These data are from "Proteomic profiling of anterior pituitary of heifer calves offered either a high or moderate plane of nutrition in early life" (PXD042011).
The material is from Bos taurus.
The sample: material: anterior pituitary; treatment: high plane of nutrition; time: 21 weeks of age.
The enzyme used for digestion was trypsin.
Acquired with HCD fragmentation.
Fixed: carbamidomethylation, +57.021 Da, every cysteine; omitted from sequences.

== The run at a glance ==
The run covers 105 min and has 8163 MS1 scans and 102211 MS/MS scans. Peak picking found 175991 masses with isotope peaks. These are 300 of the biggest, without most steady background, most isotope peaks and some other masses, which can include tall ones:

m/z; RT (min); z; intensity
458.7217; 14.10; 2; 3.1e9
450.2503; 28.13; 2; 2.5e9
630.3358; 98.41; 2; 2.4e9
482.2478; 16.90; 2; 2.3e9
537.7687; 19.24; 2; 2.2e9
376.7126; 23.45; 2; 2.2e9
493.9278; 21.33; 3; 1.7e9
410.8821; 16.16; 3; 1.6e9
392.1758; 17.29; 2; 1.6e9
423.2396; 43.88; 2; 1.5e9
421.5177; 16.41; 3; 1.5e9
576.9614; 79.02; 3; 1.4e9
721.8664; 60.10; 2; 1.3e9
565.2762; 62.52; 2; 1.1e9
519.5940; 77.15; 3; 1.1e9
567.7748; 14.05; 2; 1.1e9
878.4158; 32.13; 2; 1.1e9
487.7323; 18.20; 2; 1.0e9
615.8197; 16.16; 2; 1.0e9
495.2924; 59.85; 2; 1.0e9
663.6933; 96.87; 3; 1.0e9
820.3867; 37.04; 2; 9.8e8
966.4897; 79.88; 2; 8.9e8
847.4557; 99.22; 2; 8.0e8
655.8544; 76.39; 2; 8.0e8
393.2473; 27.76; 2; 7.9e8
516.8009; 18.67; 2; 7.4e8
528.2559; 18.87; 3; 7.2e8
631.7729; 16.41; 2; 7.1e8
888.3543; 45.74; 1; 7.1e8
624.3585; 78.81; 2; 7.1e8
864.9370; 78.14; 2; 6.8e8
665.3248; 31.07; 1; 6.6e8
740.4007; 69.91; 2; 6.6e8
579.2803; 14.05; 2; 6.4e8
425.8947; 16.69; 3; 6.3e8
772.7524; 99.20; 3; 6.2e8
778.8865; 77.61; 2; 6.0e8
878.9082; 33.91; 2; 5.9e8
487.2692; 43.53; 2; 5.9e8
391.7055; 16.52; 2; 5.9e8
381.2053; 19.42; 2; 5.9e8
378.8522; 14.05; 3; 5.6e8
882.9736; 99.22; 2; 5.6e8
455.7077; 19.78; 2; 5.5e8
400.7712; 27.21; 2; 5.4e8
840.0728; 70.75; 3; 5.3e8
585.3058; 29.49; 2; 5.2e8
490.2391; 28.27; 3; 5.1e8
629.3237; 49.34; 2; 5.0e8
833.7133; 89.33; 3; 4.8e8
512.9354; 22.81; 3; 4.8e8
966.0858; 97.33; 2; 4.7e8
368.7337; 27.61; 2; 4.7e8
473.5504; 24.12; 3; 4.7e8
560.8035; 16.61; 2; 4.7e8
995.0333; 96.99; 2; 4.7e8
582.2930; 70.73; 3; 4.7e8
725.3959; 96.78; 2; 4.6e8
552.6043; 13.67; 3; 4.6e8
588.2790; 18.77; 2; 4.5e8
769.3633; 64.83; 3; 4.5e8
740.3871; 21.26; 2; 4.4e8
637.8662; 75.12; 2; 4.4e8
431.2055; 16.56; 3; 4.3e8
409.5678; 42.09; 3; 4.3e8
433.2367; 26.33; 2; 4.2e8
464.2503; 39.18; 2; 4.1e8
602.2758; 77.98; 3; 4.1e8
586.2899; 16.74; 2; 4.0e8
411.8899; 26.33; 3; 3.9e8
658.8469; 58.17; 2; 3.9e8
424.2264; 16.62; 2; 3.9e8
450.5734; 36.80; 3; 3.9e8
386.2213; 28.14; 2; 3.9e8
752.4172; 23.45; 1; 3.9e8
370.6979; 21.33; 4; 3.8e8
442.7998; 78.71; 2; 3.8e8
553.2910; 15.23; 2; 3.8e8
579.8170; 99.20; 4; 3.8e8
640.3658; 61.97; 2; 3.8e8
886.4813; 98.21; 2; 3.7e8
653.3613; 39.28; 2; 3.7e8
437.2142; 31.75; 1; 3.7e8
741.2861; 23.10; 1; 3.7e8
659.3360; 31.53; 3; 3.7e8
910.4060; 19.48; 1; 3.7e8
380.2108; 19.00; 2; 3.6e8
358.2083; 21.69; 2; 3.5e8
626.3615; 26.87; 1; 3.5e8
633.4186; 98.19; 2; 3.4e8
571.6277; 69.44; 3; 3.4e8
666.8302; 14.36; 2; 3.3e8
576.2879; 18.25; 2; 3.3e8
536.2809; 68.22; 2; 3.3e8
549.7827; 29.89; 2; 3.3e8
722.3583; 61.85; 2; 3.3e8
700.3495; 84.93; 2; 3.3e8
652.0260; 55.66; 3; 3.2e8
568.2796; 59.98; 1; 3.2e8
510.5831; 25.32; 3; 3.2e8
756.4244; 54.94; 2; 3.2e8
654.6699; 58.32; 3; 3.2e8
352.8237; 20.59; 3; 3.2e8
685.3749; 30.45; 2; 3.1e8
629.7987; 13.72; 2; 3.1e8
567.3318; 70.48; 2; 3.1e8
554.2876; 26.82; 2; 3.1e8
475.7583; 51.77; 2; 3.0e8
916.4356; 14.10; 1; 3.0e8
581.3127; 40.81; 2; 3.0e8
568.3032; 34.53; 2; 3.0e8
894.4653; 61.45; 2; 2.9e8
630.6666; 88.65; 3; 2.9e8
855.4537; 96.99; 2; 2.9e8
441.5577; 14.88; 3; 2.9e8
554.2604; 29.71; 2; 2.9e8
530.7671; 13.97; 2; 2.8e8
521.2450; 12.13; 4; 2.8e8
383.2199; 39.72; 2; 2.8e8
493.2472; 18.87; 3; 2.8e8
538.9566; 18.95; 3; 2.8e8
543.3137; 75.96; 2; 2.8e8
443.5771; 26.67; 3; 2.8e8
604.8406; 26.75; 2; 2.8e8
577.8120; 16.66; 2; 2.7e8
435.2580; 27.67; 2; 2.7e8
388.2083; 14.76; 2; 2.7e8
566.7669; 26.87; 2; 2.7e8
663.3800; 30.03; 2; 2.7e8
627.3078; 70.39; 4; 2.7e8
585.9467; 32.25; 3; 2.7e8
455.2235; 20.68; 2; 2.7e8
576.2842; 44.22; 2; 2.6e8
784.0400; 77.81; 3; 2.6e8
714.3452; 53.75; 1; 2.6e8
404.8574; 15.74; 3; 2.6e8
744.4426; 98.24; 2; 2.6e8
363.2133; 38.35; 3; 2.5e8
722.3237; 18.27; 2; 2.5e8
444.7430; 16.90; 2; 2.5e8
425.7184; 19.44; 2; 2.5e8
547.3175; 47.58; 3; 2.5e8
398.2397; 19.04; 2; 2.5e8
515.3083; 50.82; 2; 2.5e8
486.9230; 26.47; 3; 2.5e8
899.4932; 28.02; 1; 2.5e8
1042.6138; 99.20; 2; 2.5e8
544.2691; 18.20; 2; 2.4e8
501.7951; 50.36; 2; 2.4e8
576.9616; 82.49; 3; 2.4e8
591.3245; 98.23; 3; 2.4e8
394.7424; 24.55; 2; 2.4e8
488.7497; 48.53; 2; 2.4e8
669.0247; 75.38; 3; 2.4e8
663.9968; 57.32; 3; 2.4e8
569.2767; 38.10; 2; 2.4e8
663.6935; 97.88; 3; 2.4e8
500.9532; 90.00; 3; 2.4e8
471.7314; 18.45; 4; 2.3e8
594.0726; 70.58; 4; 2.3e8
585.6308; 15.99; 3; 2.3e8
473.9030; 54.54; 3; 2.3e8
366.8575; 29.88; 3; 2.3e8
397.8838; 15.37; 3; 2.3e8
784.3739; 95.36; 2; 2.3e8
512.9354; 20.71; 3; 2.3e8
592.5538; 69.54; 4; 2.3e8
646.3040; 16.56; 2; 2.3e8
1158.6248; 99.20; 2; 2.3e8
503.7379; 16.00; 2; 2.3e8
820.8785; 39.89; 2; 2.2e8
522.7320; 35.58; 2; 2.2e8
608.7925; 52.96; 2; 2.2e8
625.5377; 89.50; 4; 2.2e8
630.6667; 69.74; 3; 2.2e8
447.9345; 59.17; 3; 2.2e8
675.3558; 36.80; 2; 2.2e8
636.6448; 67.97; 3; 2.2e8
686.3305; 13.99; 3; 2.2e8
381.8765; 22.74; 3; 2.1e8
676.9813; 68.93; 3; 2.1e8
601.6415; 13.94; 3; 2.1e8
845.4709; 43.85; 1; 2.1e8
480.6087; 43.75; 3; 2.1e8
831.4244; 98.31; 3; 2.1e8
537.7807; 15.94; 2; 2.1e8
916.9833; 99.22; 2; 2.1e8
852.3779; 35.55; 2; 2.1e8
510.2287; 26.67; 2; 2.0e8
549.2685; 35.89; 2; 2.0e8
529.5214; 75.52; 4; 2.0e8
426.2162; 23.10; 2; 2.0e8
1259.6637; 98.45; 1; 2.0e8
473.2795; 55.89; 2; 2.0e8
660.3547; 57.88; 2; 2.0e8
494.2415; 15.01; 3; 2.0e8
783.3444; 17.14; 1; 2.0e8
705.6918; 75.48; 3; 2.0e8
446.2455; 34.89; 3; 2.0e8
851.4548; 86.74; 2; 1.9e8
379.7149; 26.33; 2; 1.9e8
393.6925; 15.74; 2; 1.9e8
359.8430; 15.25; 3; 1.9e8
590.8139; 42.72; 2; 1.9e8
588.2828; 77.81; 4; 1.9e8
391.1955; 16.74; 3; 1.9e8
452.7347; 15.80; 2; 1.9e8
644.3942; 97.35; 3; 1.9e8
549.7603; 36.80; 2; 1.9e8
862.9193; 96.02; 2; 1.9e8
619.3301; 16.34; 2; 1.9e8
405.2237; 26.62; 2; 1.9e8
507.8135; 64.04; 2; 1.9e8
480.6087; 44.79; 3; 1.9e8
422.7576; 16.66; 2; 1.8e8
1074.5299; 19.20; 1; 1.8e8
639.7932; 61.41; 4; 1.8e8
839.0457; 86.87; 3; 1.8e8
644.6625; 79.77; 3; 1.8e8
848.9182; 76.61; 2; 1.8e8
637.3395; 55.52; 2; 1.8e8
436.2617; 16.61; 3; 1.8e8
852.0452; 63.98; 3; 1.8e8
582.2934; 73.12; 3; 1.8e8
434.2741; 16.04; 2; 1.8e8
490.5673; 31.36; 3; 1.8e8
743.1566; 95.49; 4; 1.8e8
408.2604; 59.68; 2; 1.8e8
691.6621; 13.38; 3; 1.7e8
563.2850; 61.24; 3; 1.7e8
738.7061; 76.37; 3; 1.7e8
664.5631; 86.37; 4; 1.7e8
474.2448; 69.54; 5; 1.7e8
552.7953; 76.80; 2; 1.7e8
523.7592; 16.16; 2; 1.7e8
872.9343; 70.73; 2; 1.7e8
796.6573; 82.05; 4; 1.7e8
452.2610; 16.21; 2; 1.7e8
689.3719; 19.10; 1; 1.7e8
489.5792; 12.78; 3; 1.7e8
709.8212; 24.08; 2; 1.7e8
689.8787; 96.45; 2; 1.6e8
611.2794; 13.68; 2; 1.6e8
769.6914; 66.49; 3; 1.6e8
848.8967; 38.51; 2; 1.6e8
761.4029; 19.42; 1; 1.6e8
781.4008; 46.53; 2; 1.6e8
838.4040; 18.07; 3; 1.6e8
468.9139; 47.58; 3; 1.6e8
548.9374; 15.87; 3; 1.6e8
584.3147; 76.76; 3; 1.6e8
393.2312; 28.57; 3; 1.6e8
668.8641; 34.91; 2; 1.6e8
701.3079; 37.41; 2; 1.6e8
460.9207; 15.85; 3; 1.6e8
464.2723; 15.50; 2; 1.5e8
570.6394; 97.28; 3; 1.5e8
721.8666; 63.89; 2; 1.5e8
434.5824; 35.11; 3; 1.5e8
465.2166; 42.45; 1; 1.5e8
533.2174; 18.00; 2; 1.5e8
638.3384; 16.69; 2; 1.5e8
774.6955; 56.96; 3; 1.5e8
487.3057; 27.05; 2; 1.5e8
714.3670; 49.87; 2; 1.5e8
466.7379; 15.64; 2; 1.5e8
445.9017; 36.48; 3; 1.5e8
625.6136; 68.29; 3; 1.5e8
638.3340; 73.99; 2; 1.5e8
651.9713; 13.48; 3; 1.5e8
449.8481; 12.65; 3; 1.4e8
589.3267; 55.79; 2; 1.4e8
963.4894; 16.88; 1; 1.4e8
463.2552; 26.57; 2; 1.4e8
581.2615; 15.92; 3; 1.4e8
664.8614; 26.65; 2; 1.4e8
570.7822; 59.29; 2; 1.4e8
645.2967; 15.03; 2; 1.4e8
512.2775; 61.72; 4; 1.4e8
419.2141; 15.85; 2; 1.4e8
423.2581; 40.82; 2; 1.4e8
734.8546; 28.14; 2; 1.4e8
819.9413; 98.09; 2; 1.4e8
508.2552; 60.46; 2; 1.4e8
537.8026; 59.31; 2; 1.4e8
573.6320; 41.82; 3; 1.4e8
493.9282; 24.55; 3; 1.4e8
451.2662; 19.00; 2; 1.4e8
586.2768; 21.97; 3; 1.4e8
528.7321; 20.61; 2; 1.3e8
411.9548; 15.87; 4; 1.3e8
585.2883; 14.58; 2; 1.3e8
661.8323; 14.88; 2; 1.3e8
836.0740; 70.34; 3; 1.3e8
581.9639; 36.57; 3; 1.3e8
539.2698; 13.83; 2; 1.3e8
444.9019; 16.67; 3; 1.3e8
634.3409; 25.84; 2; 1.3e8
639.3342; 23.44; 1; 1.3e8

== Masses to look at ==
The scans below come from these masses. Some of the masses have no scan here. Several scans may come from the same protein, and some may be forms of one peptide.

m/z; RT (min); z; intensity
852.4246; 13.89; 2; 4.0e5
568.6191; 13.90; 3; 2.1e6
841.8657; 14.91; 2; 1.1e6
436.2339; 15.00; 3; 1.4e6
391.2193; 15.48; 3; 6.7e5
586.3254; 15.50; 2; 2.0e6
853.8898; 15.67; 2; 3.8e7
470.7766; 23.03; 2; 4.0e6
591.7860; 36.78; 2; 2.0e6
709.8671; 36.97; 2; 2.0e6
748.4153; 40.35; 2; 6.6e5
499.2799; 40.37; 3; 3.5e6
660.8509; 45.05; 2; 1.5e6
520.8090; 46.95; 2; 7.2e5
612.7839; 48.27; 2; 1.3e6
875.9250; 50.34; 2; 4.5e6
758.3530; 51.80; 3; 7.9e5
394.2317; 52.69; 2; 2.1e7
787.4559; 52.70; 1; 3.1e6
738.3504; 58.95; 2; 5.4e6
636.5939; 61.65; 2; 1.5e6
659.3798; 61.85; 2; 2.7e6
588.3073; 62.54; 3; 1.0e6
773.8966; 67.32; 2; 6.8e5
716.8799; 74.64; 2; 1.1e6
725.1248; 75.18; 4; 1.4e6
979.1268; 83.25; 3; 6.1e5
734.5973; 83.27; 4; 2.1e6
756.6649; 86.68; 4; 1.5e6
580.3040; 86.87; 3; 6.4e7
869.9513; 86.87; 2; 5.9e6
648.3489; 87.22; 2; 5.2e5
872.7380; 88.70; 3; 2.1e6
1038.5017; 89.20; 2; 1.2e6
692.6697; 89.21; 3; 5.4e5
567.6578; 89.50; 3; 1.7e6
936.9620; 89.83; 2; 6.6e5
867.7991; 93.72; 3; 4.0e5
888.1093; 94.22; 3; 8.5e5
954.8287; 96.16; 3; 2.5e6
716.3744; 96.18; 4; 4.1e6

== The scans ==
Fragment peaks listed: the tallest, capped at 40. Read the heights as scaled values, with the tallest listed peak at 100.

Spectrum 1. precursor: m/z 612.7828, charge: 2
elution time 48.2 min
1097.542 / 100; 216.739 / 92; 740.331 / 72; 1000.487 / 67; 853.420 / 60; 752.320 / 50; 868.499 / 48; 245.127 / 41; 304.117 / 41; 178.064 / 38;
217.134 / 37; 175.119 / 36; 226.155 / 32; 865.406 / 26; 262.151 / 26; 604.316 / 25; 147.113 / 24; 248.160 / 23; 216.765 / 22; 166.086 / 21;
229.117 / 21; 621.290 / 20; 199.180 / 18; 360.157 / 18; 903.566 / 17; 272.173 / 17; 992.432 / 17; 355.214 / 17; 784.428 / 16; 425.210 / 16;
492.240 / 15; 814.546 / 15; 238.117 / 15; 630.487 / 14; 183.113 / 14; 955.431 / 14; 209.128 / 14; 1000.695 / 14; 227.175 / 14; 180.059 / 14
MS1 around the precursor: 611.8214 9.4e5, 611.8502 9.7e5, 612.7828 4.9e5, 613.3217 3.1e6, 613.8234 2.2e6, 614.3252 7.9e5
Peak annotations: y1 +R = 175.119; y2 +S = 262.151; y4 +TE = 492.240; y5 +E = 621.290; y6 +M = 752.320; y7 +L = 865.406; b2 +LD = 229.117; b3 +M = 360.157; y2-NH3 = 245.127
Best hit: LDMLMETESR (0.99)
From: Lysosomal alpha-glucosidase (GAA, Q9MYM4)

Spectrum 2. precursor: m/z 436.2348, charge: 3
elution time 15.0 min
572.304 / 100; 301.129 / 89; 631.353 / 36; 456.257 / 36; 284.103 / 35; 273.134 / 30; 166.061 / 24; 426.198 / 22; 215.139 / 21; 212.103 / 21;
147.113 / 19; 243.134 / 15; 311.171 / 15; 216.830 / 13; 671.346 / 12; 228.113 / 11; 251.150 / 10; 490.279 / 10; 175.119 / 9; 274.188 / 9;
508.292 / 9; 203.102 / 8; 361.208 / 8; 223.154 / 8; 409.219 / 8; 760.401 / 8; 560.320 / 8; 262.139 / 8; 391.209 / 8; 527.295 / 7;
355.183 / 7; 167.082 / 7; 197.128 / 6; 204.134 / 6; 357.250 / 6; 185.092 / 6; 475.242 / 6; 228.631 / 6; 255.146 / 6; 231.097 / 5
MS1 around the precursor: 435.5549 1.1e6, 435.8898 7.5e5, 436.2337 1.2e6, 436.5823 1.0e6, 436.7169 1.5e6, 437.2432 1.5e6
Peak annotations: y1 +R = 175.119; y4 +PSP = 456.257; y4 2+ = 228.631; y5 +A = 527.295; y7 +GS = 671.346; b2 +HI = 251.150; b4 +AS = 409.219; b5 +V = 508.292; y2-NH3 = 255.146; b4-H2O = 391.209; b5-H2O = 490.279; a2 = 223.154
Best hit: HIASVQGSAPSPR (0.99)
From: E3 SUMO-protein ligase RanBP2 (RANBP2, A0A3Q1LLS4)

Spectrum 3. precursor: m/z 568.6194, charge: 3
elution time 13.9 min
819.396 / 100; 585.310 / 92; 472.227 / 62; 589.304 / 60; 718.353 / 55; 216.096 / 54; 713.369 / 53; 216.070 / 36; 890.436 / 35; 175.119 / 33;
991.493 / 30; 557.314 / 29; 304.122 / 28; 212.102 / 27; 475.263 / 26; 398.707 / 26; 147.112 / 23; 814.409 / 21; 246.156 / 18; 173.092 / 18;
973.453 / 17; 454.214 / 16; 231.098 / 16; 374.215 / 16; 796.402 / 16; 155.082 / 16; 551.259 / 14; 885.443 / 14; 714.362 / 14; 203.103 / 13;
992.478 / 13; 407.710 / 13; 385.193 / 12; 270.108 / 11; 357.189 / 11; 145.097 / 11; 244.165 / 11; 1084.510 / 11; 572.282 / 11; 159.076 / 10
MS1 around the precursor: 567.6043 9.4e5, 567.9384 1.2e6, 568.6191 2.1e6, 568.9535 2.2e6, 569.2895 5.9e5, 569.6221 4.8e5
Peak annotations: y1 +R = 175.119; y2 +A = 246.156; y3 +Q = 374.215; y4 +T = 475.263; y5 +N = 589.304; y6 +E = 718.353; y7 +T = 819.396; y8 +A = 890.436; b3 +RNN = 385.193; b4 +S = 472.227; b5 +L = 585.310; b6 +Q = 713.369; b6 2+ = 357.189; b7 +T = 814.409; b7 2+ = 407.710; b8 +A = 885.443; y5-NH3 = 572.282; b4-H2O = 454.214; b7-H2O = 796.402; b7-H2O 2+ = 398.707; a5 = 557.314; internal TA-CO = 145.097; internal TA-H2O = 155.082; internal TA = 173.092; internal TE-CO = 203.103; internal NT = 216.096; internal TE = 231.098
Best hit: RNNSLQTATENTQAR (0.99)
From: peptidylprolyl isomerase (FKBP15, A0AAA9TG77)

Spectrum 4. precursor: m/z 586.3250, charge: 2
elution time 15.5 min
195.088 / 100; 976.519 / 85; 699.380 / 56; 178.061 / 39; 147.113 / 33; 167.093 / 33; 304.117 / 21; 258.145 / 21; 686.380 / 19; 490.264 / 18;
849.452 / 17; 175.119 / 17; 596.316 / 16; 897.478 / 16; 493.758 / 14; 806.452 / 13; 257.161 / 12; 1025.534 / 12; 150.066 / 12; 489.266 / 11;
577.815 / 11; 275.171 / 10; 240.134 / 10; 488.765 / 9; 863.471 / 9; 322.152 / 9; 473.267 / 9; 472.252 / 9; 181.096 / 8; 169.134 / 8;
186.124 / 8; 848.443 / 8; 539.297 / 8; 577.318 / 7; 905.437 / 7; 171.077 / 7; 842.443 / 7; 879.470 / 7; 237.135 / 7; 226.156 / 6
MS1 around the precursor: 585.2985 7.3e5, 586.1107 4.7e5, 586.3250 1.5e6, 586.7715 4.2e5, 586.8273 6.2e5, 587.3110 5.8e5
Peak annotations: y1 +K = 147.113; y2 +Q = 275.171; y4 +PT = 473.267; b4 = 472.252; b6 +LN = 699.380; b8 +PT = 897.478; b9 +Q = 1025.534; y2-H2O = 257.161; y2-NH3 = 258.145; b8-H2O = 879.470; parent-H2O 2+ = 577.318; parent-NH3 2+ = 577.815
Best hit: RSVELNPTQK (0.90)
From: E3 SUMO-protein ligase RanBP2 (RANBP2, A0A3Q1LLS4)

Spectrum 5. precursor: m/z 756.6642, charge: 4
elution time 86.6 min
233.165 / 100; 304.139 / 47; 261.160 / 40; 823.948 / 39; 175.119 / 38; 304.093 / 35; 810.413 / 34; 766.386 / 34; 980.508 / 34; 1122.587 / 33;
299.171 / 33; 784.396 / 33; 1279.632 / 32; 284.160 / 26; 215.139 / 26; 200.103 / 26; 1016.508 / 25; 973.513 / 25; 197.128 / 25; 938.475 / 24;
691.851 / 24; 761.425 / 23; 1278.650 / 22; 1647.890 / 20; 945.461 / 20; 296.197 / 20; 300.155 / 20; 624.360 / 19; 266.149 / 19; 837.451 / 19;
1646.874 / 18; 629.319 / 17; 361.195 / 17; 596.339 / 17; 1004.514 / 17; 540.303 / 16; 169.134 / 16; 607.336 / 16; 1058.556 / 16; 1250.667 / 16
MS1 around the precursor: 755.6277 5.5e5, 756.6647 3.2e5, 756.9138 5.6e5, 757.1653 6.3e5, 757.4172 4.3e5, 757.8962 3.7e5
Peak annotations: y1 +R = 175.119; y6 = 624.360; y8 +GE = 810.413; y9 +Q = 938.475; y11 +AL = 1122.587; y12 +Q = 1250.667; y16 = 1646.874; y16 2+ = 823.948; b7 = 784.396; b9 +PV = 980.508; b10 2+ +V = 540.303; y6-NH3 = 607.336; b7-H2O = 766.386; a2 = 215.139; internal SPV-H2O = 266.149; internal SPV = 284.160; internal PVV = 296.197; internal VAQ = 299.171; internal PSVLQA = 596.339; y16 13C = 1647.890
Best hit: ELSRNPSPVVAQVPSVLQALQGEGALAHR (0.90)
From: Pyrroline-5-carboxylate reductase 3 (PYCR3, Q58D08)

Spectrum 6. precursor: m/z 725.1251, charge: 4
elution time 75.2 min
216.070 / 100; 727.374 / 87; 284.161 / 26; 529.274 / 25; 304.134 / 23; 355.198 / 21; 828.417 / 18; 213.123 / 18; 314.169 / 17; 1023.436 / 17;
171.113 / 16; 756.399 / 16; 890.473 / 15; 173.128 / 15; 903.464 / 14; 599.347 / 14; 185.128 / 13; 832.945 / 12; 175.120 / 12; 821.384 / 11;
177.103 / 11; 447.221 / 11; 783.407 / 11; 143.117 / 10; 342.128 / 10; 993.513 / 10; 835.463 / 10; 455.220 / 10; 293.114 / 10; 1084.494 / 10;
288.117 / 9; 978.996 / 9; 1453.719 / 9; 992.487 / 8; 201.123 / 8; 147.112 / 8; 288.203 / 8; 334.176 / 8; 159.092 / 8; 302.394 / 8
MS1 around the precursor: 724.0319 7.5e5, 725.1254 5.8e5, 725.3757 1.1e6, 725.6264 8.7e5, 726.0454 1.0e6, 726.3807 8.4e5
Peak annotations: y1 +R = 175.120; y4 +PEQ = 529.274; y6 +PT = 727.374; y7 +T = 828.417; b12 3+ = 447.221; b14 2+ +LI = 783.407; b15 2+ +V = 832.945; b17 2+ +YE = 978.996; internal PED = 342.128; internal KPE = 355.198
Best hit: KKPEDLPSDDDVLIVYELTPTPEQR (0.90)
From: E3 SUMO-protein ligase RanBP2 (RANBP2, A0A3Q1LLS4)

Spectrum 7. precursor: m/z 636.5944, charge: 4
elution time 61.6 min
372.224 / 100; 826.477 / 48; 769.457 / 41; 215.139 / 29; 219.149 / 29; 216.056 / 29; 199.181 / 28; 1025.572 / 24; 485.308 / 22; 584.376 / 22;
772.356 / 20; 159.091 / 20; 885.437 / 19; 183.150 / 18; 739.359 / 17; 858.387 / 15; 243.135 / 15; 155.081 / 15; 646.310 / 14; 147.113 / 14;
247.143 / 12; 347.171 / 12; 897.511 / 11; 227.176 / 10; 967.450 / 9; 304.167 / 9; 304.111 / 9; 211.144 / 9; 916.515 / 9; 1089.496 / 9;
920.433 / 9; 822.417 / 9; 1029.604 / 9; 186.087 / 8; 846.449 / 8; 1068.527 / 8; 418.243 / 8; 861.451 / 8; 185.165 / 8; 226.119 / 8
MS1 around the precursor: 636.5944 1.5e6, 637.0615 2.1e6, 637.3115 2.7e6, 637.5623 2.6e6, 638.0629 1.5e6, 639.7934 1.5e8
Peak annotations: no ion series assigned
Best hit: unassigned

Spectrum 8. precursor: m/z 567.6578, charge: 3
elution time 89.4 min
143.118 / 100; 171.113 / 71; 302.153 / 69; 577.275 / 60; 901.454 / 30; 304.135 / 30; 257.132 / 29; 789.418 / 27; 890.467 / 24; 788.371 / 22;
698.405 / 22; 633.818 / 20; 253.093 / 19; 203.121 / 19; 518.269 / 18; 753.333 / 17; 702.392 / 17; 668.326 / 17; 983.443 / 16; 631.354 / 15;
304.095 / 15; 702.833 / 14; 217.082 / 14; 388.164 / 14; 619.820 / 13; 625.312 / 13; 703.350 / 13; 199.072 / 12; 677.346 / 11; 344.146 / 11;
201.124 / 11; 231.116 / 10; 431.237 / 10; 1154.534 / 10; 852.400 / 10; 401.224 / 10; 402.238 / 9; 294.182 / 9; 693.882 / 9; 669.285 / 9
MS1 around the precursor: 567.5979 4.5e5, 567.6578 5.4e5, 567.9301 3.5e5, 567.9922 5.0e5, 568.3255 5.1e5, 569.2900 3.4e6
Peak annotations: y2 +FK = 294.182; y3 +H = 431.237; y4 +S = 518.269; y5 +I = 631.354; y6 +A = 702.392; y7 +S = 789.418; y8 +T = 890.467; b6 = 698.405
Best hit: LKVDELITSAISHFK (0.99)
From: Interferon-induced protein with tetratricopeptide repeats 5 (IFIT5, Q17QZ9)

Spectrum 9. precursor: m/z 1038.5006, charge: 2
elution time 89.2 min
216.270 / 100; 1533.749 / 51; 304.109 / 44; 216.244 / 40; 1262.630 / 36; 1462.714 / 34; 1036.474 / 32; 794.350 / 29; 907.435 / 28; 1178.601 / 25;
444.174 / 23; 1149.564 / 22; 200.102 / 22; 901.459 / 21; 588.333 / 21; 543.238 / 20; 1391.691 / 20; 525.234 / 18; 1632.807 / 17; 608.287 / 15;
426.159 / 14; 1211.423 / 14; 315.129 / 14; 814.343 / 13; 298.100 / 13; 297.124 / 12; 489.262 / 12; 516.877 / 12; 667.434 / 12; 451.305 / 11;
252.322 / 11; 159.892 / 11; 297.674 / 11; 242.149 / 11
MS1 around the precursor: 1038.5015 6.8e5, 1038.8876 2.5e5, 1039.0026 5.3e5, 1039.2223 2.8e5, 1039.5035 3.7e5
Peak annotations: y6 = 608.287; y8 +AD = 794.350; y9 +I = 907.435; y10 +E = 1036.474; y11 +L = 1149.564; y12 +I = 1262.630; y13 +E = 1391.691; y14 +A = 1462.714; y15 +A = 1533.749; y16 +V = 1632.807; b4 = 444.174; b5 +V = 543.238; b8 +AAE = 814.343; b3-H2O = 298.100; b4-H2O = 426.159; b5-H2O = 525.234; internal AQ = 200.102; internal VAA = 242.149; internal DAQ = 315.129
Best hit: EDAQVAAEILEIADTTSGDK (0.99)
From: Annexin A6 (ANXA6, P79134)

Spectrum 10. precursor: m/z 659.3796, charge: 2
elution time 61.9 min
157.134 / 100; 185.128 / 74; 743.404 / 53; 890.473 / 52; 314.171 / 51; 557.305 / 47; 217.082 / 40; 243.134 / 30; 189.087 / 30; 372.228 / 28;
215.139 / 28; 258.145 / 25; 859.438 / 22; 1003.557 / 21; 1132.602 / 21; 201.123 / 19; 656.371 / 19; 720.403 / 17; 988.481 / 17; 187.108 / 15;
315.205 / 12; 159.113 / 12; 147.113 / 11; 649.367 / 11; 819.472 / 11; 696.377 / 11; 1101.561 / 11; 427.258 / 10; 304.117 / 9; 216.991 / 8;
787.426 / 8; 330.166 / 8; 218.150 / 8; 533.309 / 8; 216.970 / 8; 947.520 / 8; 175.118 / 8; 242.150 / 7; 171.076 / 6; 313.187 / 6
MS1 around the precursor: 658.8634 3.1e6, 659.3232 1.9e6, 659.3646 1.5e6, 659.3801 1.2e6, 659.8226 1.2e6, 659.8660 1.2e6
Peak annotations: y1 +K = 147.113; y6 = 649.367; y7 +A = 720.403; y8 +V = 819.472; b2 +SV = 187.108; b3 +A = 258.145; a2 = 159.113
Best hit: SVALQVAGGQIFK (0.90)
From: Elongator complex protein 1 (ELP1, A0A3Q1M6R3)
Likely interfering peptide: SEIEYYAMLAK [z=2] - b2 = 217.082; y2 = 218.150; b3 = 330.166; y5 = 533.309; y6 = 696.377; y7 = 859.438; y8 = 988.481; y9 = 1101.561

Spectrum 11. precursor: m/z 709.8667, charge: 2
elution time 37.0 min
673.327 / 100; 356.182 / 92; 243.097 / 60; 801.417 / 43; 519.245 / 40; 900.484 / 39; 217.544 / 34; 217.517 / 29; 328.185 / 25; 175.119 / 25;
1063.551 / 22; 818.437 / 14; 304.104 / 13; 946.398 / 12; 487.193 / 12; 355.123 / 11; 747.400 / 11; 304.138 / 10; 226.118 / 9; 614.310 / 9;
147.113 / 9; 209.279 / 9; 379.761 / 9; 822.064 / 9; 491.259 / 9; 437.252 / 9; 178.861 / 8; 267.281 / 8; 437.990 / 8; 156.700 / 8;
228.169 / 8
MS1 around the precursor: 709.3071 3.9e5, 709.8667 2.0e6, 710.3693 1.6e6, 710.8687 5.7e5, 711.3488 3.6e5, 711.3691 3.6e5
Peak annotations: y1 +R = 175.119; y6 = 673.327; y7 +K = 801.417; y9 +YV = 1063.551; b2 +(ac)-AE = 243.097; b3 +L = 356.182; b4 +Y = 519.245; b8 = 900.484; a3 = 328.185; internal VK = 228.169
Best hit: (ac)-AELYVKPGNTER (0.99)
From: Steroid receptor RNA activator 1 (SRA1, Q2HJF6)

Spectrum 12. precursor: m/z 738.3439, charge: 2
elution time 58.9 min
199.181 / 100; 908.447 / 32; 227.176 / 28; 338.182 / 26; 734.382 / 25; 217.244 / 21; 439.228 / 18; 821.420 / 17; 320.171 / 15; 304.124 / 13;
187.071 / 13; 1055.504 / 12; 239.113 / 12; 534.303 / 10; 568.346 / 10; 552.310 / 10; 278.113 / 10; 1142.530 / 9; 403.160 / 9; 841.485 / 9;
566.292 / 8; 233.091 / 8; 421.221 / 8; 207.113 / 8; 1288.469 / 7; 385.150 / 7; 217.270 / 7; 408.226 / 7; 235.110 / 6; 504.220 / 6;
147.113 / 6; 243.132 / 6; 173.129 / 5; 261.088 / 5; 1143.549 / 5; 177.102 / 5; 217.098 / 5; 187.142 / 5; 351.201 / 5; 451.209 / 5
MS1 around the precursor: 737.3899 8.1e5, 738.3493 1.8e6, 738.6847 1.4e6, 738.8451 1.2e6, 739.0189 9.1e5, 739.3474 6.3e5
Peak annotations: y1 +K = 147.113; y3 +GF = 351.201; y4 +G = 408.226; y6 +SA = 566.292; y8 +PA = 734.382; y9 +S = 821.420; y10 +S = 908.447; y11 +F = 1055.504; y12 +S = 1142.530; b2 +EG = 187.071; b4-H2O = 403.160
Best hit: EGFSFSSPASAGGFK (0.99)
From: E3 SUMO-protein ligase RanBP2 (RANBP2, A0A3Q1LLS4)

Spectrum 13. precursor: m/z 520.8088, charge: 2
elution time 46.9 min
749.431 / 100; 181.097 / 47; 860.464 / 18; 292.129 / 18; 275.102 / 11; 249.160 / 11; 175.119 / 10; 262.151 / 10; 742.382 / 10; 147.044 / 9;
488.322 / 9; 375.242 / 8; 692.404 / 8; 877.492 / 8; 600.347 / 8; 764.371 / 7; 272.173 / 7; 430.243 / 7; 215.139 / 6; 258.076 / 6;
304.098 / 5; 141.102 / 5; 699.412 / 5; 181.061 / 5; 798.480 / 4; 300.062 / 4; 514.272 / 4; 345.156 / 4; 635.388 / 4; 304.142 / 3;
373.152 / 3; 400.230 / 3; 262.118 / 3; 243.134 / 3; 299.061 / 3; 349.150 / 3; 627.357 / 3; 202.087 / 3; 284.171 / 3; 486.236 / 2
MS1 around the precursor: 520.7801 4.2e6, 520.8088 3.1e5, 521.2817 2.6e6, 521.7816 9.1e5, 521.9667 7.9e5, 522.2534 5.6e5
Peak annotations: y1 +R = 175.119; y3 +PQ = 400.230; y5 +SL = 600.347; y6 +V = 699.412; y7 +V = 798.480; b2 +EI = 243.134; a2 = 215.139
Best hit: EIVVSLPQR (0.90)
From: Nucleoporin 210 (NUP210, F1MPW7)

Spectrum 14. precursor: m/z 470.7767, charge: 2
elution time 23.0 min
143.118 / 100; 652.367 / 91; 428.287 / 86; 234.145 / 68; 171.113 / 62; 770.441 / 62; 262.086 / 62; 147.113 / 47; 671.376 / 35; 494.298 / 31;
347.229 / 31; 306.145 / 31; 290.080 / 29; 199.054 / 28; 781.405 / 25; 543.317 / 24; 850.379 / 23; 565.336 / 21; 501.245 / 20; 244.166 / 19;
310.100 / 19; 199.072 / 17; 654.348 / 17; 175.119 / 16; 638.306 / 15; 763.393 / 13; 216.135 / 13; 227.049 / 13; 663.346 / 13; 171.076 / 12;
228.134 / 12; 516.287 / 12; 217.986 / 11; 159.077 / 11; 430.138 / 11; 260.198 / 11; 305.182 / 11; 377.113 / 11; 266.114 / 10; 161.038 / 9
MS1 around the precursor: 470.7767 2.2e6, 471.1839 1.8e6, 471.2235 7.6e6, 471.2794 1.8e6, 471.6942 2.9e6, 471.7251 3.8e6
Peak annotations: y1 +K = 147.113; y2 +L = 260.198; y4 +PA = 428.287; y5 +D = 543.317; y6 +Q = 671.376; y7 +V = 770.441; b2 +AV = 171.113; y6-NH3 = 654.348; b7-H2O = 663.346; a2 = 143.118
Best hit: AVVQDPALK (0.99)
From: Carbonic anhydrase 2 (CA2, P00921)

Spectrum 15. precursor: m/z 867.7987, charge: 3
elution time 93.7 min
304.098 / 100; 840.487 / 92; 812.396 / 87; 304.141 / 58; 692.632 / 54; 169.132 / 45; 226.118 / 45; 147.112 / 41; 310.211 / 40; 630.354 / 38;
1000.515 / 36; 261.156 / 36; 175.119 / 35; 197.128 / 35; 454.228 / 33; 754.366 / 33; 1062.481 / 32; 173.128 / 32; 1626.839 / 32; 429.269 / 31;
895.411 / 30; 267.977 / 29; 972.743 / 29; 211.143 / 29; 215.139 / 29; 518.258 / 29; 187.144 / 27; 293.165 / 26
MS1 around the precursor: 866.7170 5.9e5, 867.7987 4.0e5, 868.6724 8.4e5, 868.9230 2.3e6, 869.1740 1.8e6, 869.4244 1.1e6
Peak annotations: y1 +K = 147.112; y2 +N = 261.156; y5 +LQQ = 630.354; y7 +PL = 840.487; y8 +C = 1000.515; b2 +LT = 215.139; b4 +LT = 429.269; b2-H2O = 197.128; b3-H2O = 310.211; a2 = 187.144; internal PQLD = 454.228; internal PVYAS = 518.258
Best hit: LTLTPVYASPQLDLSCPLLQQNK as its M+2 isotope (0.90)
From: Nucleoporin 210 (NUP210, F1MPW7)

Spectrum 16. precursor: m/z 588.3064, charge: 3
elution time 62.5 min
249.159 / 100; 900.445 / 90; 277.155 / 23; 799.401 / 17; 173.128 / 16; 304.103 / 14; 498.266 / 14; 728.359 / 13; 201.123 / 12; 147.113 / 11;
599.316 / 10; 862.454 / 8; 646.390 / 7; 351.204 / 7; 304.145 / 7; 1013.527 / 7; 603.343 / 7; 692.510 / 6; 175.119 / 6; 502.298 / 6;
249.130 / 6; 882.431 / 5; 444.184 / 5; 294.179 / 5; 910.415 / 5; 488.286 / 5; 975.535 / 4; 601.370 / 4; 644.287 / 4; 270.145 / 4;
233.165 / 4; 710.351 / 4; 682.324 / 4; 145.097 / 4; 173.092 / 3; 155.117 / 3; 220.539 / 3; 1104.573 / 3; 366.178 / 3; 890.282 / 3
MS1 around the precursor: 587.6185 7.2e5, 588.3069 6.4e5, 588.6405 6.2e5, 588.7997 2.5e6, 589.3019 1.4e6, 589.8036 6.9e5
Peak annotations: y1 +K = 147.113; y5 = 646.390; y7 +TD = 862.454; y8 +L = 975.535; y8 2+ = 488.286; y9 +E = 1104.573; b2 +VT = 201.123; b3-H2O = 270.145; a2 = 173.128
Best hit: VTSLEEELTDLRTEK (0.90)
From: peptidylprolyl isomerase (FKBP15, A0AAA9TG77)

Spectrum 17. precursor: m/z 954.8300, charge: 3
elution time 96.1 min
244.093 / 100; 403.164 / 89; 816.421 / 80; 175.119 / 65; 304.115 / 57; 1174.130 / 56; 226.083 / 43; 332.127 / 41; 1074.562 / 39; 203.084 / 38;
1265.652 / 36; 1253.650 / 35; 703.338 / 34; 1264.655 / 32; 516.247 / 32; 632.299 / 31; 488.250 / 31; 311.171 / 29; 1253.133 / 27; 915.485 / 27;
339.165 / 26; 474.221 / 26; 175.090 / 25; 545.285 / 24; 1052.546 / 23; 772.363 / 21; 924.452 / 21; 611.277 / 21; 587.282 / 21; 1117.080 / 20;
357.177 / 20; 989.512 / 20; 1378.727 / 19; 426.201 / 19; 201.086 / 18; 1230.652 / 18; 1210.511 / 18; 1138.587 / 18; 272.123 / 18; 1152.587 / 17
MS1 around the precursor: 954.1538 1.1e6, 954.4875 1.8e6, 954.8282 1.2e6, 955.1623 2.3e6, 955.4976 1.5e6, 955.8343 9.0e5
Peak annotations: y1 +R = 175.119; y6 = 632.299; y7 +A = 703.338; y8 +L = 816.421; y9 +V = 915.485; y10 +H = 1052.546; y19 2+ = 989.512; y21 2+ +GL = 1074.562; y22 2+ +Q = 1138.587; y23 2+ +A = 1174.130; y24 2+ +I = 1230.652; b2 +MA = 203.084; b3 +E = 332.127; b4 +A = 403.164; b5 +I = 516.247; b6 +A = 587.282; b8 +QG = 772.363; y18-NH3 2+ = 924.452; a2 = 175.090; a5 = 488.250; internal AE = 201.086; internal AEA = 272.123
Best hit: MAEAIAQGLIQAGKVEAEHVLASAPSDR (0.99)
From: Pyrroline-5-carboxylate reductase 3 (PYCR3, Q58D08)

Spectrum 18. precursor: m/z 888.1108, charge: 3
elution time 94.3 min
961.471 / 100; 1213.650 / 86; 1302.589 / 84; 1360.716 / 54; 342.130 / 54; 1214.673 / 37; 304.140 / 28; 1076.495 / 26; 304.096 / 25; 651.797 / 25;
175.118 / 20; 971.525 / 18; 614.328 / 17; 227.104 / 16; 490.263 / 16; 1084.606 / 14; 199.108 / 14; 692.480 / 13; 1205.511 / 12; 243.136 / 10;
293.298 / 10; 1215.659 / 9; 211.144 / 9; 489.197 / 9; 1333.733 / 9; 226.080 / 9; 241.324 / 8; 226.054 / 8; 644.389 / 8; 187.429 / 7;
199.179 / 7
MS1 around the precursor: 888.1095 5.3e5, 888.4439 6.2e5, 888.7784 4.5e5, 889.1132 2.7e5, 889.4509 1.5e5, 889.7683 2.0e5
Peak annotations: y1 +R = 175.118; y4 +TVD = 490.263; y8 = 961.471; y9 +D = 1076.495; y11 +PE = 1302.589; y11 2+ = 651.797; b6 = 614.328; b9 +PLF = 971.525; b10 +L = 1084.606; b11 +E = 1213.650; b12 +F = 1360.716; internal PE-CO = 199.108; internal PL = 211.144; internal PE = 227.104; internal PED = 342.130; internal FPED = 489.197
Best hit: GETVARPLFLEFPEDPSTWTVDR (0.90)
From: Lysosomal alpha-glucosidase (GAA, Q9MYM4)

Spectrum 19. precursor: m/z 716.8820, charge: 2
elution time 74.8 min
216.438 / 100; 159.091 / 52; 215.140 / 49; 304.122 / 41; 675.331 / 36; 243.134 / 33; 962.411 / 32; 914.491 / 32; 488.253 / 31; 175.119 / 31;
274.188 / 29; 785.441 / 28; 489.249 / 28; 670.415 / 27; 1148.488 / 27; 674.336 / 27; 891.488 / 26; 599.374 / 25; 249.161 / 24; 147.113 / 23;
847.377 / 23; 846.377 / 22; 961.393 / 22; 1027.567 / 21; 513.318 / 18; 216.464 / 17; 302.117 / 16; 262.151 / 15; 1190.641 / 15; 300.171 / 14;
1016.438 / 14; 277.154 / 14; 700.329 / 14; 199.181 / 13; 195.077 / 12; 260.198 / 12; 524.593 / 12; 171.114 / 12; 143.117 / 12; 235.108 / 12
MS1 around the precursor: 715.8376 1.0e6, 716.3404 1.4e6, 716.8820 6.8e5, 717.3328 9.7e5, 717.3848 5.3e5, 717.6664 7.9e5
Peak annotations: y1 +K = 147.113; y2 +L = 260.198; y5 +PLE = 599.374; y6 +A = 670.415; y7 +D = 785.441; y8 +E = 914.491; y9 +L = 1027.567; y10 +Y = 1190.641; b2 +EL = 243.134; a2 = 215.140
Best hit: ELYLEDAPLELK (0.99)
From: Nucleoporin 210 (NUP210, F1MPW7)

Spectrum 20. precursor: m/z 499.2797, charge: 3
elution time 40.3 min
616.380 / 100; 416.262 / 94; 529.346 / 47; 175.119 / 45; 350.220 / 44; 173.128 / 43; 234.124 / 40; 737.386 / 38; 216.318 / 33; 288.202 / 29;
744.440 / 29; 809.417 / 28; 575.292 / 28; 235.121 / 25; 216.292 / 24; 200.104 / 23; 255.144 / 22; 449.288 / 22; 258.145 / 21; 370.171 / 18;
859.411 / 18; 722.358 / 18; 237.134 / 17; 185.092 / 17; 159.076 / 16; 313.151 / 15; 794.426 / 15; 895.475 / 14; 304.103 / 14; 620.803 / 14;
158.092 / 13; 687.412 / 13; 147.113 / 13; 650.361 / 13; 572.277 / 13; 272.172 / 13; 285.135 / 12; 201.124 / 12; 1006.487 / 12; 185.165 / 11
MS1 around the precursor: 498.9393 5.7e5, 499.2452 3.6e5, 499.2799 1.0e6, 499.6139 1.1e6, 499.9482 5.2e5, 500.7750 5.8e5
Peak annotations: y1 +R = 175.119; y2 +L = 288.202; y3 +Q = 416.262; y4 +L = 529.346; y5 +S = 616.380; y6 +A = 687.412; y7 +G = 744.440; b3 +LVH = 350.220; b4 +V = 449.288; b8 = 809.417; y1-NH3 = 158.092; a2 = 185.165; internal AS = 159.076; internal SL-CO = 173.128; internal SL = 201.124; internal VH = 237.134
Best hit: LVHVSSEGASLQLR (0.99)
From: Lysosomal alpha-glucosidase (GAA, Q9MYM4)

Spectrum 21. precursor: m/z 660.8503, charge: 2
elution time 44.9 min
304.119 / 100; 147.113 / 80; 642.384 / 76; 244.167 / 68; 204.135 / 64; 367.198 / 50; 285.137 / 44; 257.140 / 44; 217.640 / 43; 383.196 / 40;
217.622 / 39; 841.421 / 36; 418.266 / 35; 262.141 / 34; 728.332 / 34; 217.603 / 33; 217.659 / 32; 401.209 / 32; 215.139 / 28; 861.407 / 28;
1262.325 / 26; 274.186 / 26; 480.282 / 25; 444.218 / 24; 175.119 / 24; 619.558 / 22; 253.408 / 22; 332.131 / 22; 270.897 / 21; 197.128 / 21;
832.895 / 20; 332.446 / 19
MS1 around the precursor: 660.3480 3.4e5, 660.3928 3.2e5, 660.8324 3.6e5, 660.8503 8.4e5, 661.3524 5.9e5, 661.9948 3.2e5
Peak annotations: y1 +K = 147.113; y2 +G = 204.135; y3 +Y = 367.198; y4 +I = 480.282; b2 +HF = 285.137; b6 = 728.332; b7 +I = 841.421; a2 = 257.140
Best hit: HFDSQIIIYGK (0.99)
From: Phosphatidylinositol-3-phosphatase SAC1 (SACM1L, A6QL88)

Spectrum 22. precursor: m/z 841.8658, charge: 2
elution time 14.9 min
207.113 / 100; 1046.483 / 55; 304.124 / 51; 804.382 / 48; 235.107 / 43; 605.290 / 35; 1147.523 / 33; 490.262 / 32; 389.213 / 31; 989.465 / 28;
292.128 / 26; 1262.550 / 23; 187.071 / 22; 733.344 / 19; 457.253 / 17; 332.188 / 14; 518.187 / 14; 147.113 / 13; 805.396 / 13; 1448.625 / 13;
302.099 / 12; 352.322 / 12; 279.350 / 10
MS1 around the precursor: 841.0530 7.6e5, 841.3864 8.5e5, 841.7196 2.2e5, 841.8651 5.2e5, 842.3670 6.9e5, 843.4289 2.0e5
Peak annotations: y1 +K = 147.113; y3 +GQ = 332.188; y4 +G = 389.213; y5 +T = 490.262; y6 +D = 605.290; y7 +Q = 733.344; y8 +A = 804.382; y10 +GQ = 989.465; y11 +G = 1046.483; y12 +T = 1147.523; y13 +D = 1262.550; y15 +GE = 1448.625; b2 +SF = 235.107; b3 +G = 292.128; b5-H2O = 518.187; a2 = 207.113; internal GE = 187.071; internal GED = 302.099
Best hit: SFGEDTGGQAQDTGGQK (0.99)
From: E3 SUMO-protein ligase RanBP2 (RANBP2, A0A3Q1LLS4)

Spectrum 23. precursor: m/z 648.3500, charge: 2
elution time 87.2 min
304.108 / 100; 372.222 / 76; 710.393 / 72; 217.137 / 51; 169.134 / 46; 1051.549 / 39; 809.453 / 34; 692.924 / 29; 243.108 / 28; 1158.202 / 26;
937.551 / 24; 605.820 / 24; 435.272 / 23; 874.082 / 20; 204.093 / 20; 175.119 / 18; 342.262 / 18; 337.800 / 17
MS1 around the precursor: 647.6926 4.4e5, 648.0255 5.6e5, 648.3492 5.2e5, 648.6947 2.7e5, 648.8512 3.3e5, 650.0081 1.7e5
Peak annotations: y1 +R = 175.119; y3 +FL = 435.272; y5 +FQ = 710.393; y6 +V = 809.453; y8 +NQ = 1051.549; a2 = 217.137
Best hit: IMNQVFQFLR (0.99)
From: peptidylprolyl isomerase (FKBP15, A0AAA9TG77)

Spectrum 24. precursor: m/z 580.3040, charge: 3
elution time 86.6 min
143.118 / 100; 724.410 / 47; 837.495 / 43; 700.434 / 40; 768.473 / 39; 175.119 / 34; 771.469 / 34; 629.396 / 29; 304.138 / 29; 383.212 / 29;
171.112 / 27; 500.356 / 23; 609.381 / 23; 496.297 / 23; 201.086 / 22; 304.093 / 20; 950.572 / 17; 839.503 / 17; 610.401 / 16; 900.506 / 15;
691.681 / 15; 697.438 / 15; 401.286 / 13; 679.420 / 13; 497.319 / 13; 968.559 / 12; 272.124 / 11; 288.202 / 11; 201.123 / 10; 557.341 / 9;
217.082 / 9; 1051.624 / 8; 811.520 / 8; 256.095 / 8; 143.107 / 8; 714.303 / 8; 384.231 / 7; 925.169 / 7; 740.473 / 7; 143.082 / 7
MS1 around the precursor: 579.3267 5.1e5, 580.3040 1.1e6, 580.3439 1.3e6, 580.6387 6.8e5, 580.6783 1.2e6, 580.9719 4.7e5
Peak annotations: y1 +R = 175.119; y3 +AH = 383.212; y4 +I = 496.297; y5 +I = 609.381; y6 +D = 724.410; y7 +I = 837.495; y8 +I = 950.572; y9 +T = 1051.624; b2 +GL = 171.112; a2 = 143.118; internal TD = 217.082
Best hit: GLGTDEDTIIDIIAHR (0.99)
From: Annexin A6 (ANXA6, P79134)
Likely interfering peptide: RQVLLSAAEAAEVILR [z=3] - y2 = 288.202; y3 = 401.286; b4 = 497.319; y4 = 500.356; b5 = 610.401; y5 = 629.396; b6 = 697.438; y6 = 700.434; b7 = 768.473; y7 = 771.469; b8 = 839.503

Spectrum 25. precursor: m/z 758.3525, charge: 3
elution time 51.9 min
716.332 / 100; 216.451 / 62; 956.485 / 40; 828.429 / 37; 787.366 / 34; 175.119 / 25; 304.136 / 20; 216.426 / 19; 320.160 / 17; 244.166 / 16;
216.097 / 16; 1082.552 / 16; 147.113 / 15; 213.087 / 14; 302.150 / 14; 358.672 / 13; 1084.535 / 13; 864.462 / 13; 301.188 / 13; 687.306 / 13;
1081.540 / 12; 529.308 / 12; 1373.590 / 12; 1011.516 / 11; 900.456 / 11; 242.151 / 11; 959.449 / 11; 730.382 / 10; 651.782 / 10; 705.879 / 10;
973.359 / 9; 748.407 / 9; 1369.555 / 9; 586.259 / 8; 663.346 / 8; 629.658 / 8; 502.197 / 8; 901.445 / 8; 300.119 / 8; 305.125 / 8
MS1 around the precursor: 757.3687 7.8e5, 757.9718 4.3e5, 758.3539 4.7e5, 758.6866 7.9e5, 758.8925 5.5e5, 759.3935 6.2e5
Peak annotations: y1 +R = 175.119; y7 = 716.332; y7 2+ = 358.672; y8 +A = 787.366; y9 +L = 900.456; b8 = 959.449; b10 2+ +PD = 586.259; b11 2+ +M = 651.782; b12 +A = 1373.590; b12 2+ = 687.306; y11-H2O = 1084.535; internal AGS = 216.097; internal SPD = 300.119
Best hit: ICANHYISPDMALAPNAGSDR (0.90)
From: E3 SUMO-protein ligase RanBP2 (RANBP2, A0A3Q1LLS4)

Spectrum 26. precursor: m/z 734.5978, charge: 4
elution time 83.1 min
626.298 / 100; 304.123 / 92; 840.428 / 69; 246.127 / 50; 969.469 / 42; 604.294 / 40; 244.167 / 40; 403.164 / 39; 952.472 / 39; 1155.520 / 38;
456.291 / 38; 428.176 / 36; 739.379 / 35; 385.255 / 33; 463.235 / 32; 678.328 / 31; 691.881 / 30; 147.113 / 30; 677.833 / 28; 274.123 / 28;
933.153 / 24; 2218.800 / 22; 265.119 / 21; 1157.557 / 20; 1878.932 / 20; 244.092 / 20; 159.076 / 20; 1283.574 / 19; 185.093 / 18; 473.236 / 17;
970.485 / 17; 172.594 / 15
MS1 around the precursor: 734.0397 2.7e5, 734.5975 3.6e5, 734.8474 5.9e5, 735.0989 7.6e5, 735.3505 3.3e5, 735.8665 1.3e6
Peak annotations: y1 +K = 147.113; y4 +NAM = 463.235; y5 +Y = 626.298; y6 +L = 739.379; y7 +T = 840.428; y8 +E = 969.469; y10 +DA = 1155.520; y11 +Q = 1283.574; b10 2+ = 604.294; b11 2+ +F = 677.833; internal PSQD = 428.176
Best hit: YRGSIRDFPDFNPSQDAETLYNAMK (0.90)
From: Annexin A6 (ANXA6, P79134)

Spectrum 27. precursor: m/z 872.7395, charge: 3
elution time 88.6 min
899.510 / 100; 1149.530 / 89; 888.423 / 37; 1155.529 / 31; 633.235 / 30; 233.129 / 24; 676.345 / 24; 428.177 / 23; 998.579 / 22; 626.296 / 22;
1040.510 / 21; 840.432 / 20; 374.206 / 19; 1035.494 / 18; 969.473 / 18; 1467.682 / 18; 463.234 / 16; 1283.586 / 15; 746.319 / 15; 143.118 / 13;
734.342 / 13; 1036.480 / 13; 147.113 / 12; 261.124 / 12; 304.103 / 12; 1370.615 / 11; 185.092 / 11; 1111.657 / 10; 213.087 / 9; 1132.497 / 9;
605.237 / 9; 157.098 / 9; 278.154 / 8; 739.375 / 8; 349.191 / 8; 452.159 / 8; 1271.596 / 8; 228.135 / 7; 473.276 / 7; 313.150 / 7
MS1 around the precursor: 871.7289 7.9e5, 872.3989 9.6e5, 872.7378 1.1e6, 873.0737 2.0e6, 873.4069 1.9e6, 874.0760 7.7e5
Against scan 26, the neutral mass is about 319.17 Da lighter. Shared peaks include scan 26's y1, y4, y5, y6, y7, y8, y10 and y11.
Peak annotations: y1 +K = 147.113; y2 +M = 278.154; y3 +A = 349.191; y4 +N = 463.234; y5 +Y = 626.296; y6 +L = 739.375; y7 +T = 840.432; y8 +E = 969.473; y9 +A = 1040.510; y10 +D = 1155.529; y11 +Q = 1283.586; y12 +S = 1370.615; y13 +P = 1467.682; y13 2+ = 734.342; b6 = 676.345; b8 +PD = 888.423; b9 +F = 1035.494; b10 +N = 1149.530; y2-NH3 = 261.124; y22-NH3 2+ = 1271.596; b10-NH3 = 1132.497; internal PS-CO = 157.098; internal PS = 185.092; internal PD = 213.087; internal PSQ = 313.150; internal PSQD = 428.177
Best hit: GSIRDFPDFNPSQDAETLYNAMK (0.99)
From: Annexin A6 (ANXA6, P79134)

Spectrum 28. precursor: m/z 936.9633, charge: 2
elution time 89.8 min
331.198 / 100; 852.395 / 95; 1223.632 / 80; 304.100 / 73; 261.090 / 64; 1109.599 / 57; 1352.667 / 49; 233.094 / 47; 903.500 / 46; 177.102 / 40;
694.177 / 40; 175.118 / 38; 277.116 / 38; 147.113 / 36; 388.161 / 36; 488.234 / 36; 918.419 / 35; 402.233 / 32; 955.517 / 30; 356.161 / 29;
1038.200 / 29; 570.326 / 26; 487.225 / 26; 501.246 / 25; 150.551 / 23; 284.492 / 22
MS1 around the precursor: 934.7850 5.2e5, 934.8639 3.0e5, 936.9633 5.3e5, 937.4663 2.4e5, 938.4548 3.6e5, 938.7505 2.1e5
Peak annotations: y1 +K = 147.113; y3 +PS = 331.198; y8 = 955.517; y10 +PG = 1109.599; y12 +GG = 1223.632; y13 +E = 1352.667; b2 +EM = 261.090; b9 = 918.419; b3-H2O = 356.161; a2 = 233.094; internal FE = 277.116
Best hit: EMLFEGGPGPWVLEPSK (0.90)
From: Nucleoporin 210 (NUP210, F1MPW7)

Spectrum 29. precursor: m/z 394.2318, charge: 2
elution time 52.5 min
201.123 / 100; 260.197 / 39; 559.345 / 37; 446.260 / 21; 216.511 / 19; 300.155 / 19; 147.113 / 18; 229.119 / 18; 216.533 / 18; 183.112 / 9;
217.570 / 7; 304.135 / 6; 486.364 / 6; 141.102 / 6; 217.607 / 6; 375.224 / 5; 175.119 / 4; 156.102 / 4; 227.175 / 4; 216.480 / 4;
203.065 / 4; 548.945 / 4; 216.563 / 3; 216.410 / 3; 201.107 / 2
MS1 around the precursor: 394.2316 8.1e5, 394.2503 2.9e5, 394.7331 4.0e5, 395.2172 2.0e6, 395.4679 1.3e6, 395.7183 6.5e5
Peak annotations: y1 +K = 147.113; y2 +L = 260.197; y3 +D = 375.224; y4 +A = 446.260; y5 +I = 559.345; b2 +DL = 229.119; a2 = 201.123; internal LI = 227.175; internal IAD = 300.155
Best hit: DLIADLK (0.85)
From: Annexin A6 (ANXA6, P79134)

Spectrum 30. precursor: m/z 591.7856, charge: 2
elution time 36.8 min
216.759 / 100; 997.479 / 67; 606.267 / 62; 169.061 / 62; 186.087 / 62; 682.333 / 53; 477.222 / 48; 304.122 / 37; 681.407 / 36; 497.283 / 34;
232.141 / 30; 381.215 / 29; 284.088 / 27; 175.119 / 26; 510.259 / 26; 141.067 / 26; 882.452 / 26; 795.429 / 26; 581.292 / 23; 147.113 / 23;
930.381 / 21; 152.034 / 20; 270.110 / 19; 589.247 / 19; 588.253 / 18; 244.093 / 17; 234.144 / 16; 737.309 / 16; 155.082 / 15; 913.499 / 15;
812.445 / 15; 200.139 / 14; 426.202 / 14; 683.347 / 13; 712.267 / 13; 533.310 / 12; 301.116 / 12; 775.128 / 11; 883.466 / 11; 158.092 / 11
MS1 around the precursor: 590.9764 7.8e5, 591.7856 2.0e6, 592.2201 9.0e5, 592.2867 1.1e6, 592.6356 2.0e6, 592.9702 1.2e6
Peak annotations: y1 +K = 147.113; y2 +S = 234.144; y3 +F = 381.215; y4 +E = 510.259; y5 +A = 581.292; y6 +T = 682.333; y7 +L = 795.429; y8 +S = 882.452; y9 +D = 997.479; b2 +GQ = 186.087; b3 +D = 301.116; b2-NH3 = 169.061; b3-NH3 = 284.088; a2 = 158.092; internal QD = 244.093
Best hit: GQDSLTAEFSK (0.99)
From: E3 SUMO-protein ligase RanBP2 (RANBP2, A0A3Q1LLS4)
Likely interfering peptide: GPDTMALPQPR [z=2] - b2 = 155.082; y1 = 175.119; b3 = 270.110; y4 = 497.283; y6 = 681.407; y7 = 812.445

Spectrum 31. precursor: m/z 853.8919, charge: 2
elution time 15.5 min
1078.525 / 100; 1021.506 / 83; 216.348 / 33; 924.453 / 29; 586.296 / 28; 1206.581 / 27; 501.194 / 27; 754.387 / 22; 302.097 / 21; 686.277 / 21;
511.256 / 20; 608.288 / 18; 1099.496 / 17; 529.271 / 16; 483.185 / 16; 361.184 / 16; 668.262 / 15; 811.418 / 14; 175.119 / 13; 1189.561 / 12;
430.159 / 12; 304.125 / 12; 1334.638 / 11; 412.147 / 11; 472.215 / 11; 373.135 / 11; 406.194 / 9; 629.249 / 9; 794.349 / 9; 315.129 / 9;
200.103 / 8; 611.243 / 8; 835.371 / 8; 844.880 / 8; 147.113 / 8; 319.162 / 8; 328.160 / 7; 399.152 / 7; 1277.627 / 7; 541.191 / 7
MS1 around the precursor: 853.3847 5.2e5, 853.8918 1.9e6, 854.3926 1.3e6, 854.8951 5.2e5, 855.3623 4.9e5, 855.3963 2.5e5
Peak annotations: y1 +K = 147.113; y3 +GD = 319.162; y4 +S = 406.194; y6 +TT = 608.288; y8 +AD = 794.349; b4 = 472.215; b10 = 1099.496
Best hit: AREDAQEIADTTSGDK (0.90)
From: a variant or close relative of Annexin A6 (ANXA6, P79134)

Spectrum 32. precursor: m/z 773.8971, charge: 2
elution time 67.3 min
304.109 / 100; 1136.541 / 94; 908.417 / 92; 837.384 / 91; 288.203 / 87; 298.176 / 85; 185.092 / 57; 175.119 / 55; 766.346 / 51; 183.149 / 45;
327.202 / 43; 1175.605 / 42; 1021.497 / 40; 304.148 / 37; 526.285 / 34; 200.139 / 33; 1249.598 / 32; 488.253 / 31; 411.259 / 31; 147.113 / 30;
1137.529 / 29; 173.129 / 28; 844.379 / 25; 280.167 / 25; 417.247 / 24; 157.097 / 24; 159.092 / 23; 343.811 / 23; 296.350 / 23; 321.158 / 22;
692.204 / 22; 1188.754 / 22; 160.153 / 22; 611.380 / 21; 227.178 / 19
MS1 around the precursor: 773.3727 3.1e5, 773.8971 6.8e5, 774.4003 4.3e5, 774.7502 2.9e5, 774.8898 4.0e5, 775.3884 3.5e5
Peak annotations: y1 +R = 175.119; y4 +QQG = 488.253; y6 +YD = 766.346; y7 +A = 837.384; y8 +A = 908.417; y9 +L = 1021.497; y10 +D = 1136.541; y11 +L = 1249.598; b2 +SP = 185.092; b3 +L = 298.176; b4 +L = 411.259; b5 +D = 526.285; b3-H2O = 280.167; a2 = 157.097
Best hit: SPLLDLAAYDQQGR (0.99)
From: Nucleoporin 210 (NUP210, F1MPW7)

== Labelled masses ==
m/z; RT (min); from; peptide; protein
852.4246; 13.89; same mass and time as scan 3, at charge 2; RNNSLQTATENTQAR; FKBP15
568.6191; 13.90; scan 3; RNNSLQTATENTQAR; FKBP15
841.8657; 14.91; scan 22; SFGEDTGGQAQDTGGQK; RANBP2
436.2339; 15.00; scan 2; HIASVQGSAPSPR; RANBP2
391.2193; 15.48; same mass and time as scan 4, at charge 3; RSVELNPTQK; RANBP2
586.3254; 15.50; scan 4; RSVELNPTQK; RANBP2
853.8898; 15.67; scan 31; AREDAQEIADTTSGDK; a variant or close relative of ANXA6
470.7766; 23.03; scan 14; AVVQDPALK; CA2
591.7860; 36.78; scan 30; GQDSLTAEFSK; RANBP2
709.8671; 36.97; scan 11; (ac)-AELYVKPGNTER; SRA1
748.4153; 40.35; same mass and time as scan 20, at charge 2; LVHVSSEGASLQLR; GAA
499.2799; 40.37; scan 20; LVHVSSEGASLQLR; GAA
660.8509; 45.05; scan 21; HFDSQIIIYGK; SACM1L
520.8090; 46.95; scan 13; EIVVSLPQR; NUP210
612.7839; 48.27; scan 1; LDMLMETESR; GAA
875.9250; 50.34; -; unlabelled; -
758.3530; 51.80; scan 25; ICANHYISPDMALAPNAGSDR; RANBP2
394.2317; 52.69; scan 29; DLIADLK; ANXA6
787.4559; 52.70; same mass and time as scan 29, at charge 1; DLIADLK; ANXA6
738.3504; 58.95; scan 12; EGFSFSSPASAGGFK; RANBP2
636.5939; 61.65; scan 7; unlabelled; -
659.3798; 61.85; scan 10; SVALQVAGGQIFK; ELP1
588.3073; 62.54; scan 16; VTSLEEELTDLRTEK; FKBP15
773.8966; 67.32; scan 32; SPLLDLAAYDQQGR; NUP210
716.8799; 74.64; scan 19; ELYLEDAPLELK; NUP210
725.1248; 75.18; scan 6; KKPEDLPSDDDVLIVYELTPTPEQR; RANBP2
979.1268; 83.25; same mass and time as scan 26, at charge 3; YRGSIRDFPDFNPSQDAETLYNAMK; ANXA6
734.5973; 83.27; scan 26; YRGSIRDFPDFNPSQDAETLYNAMK; ANXA6
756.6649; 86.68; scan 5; ELSRNPSPVVAQVPSVLQALQGEGALAHR; PYCR3
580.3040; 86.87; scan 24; GLGTDEDTIIDIIAHR; ANXA6
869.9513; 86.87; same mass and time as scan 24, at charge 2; GLGTDEDTIIDIIAHR; ANXA6
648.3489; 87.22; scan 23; IMNQVFQFLR; FKBP15
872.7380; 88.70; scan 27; GSIRDFPDFNPSQDAETLYNAMK; ANXA6
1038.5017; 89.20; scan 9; EDAQVAAEILEIADTTSGDK; ANXA6
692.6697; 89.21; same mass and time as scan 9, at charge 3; EDAQVAAEILEIADTTSGDK; ANXA6
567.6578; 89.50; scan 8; LKVDELITSAISHFK; IFIT5
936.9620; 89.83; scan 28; EMLFEGGPGPWVLEPSK; NUP210
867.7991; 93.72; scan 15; LTLTPVYASPQLDLSCPLLQQNK as its M+2 isotope; NUP210
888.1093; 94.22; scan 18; GETVARPLFLEFPEDPSTWTVDR; GAA
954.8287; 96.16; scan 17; MAEAIAQGLIQAGKVEAEHVLASAPSDR; PYCR3
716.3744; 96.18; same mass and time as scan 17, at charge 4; MAEAIAQGLIQAGKVEAEHVLASAPSDR; PYCR3

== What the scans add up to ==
- Scans 1, 18 and 20: 3 peptides of Lysosomal alpha-glucosidase (GAA, Q9MYM4). These scans cover residues 156-165, 707-729 and 874-887 of its 937 residues.
- Scans 2, 4, 6, 12, 22, 25 and 30: 7 peptides of E3 SUMO-protein ligase RanBP2 (RANBP2, A0A3Q1LLS4). These scans cover residues 93-105, 167-176, 1320-1340, 1782-1796, 1812-1828, 2519-2543 and 2943-2953 of its 3117 residues.
- Scans 3, 16 and 23: 3 peptides of peptidylprolyl isomerase (FKBP15, A0AAA9TG77). These scans cover residues 616-630, 722-736 and 889-898 of its 1193 residues.
- Scans 5 and 17: 2 peptides of Pyrroline-5-carboxylate reductase 3 (PYCR3, Q58D08). These scans cover residues 21-48 and 272-300 of its 308 residues.
- Scans 9, 24, 26, 27, 29 and 31: 6 peptides of Annexin A6 (ANXA6, P79134) or of its close relatives.
- Scans 13, 15, 19, 28 and 32: 5 peptides of Nucleoporin 210 (NUP210, F1MPW7). These scans cover residues 129-140, 663-679, 754-776, 786-799 and 1550-1558 of its 1889 residues.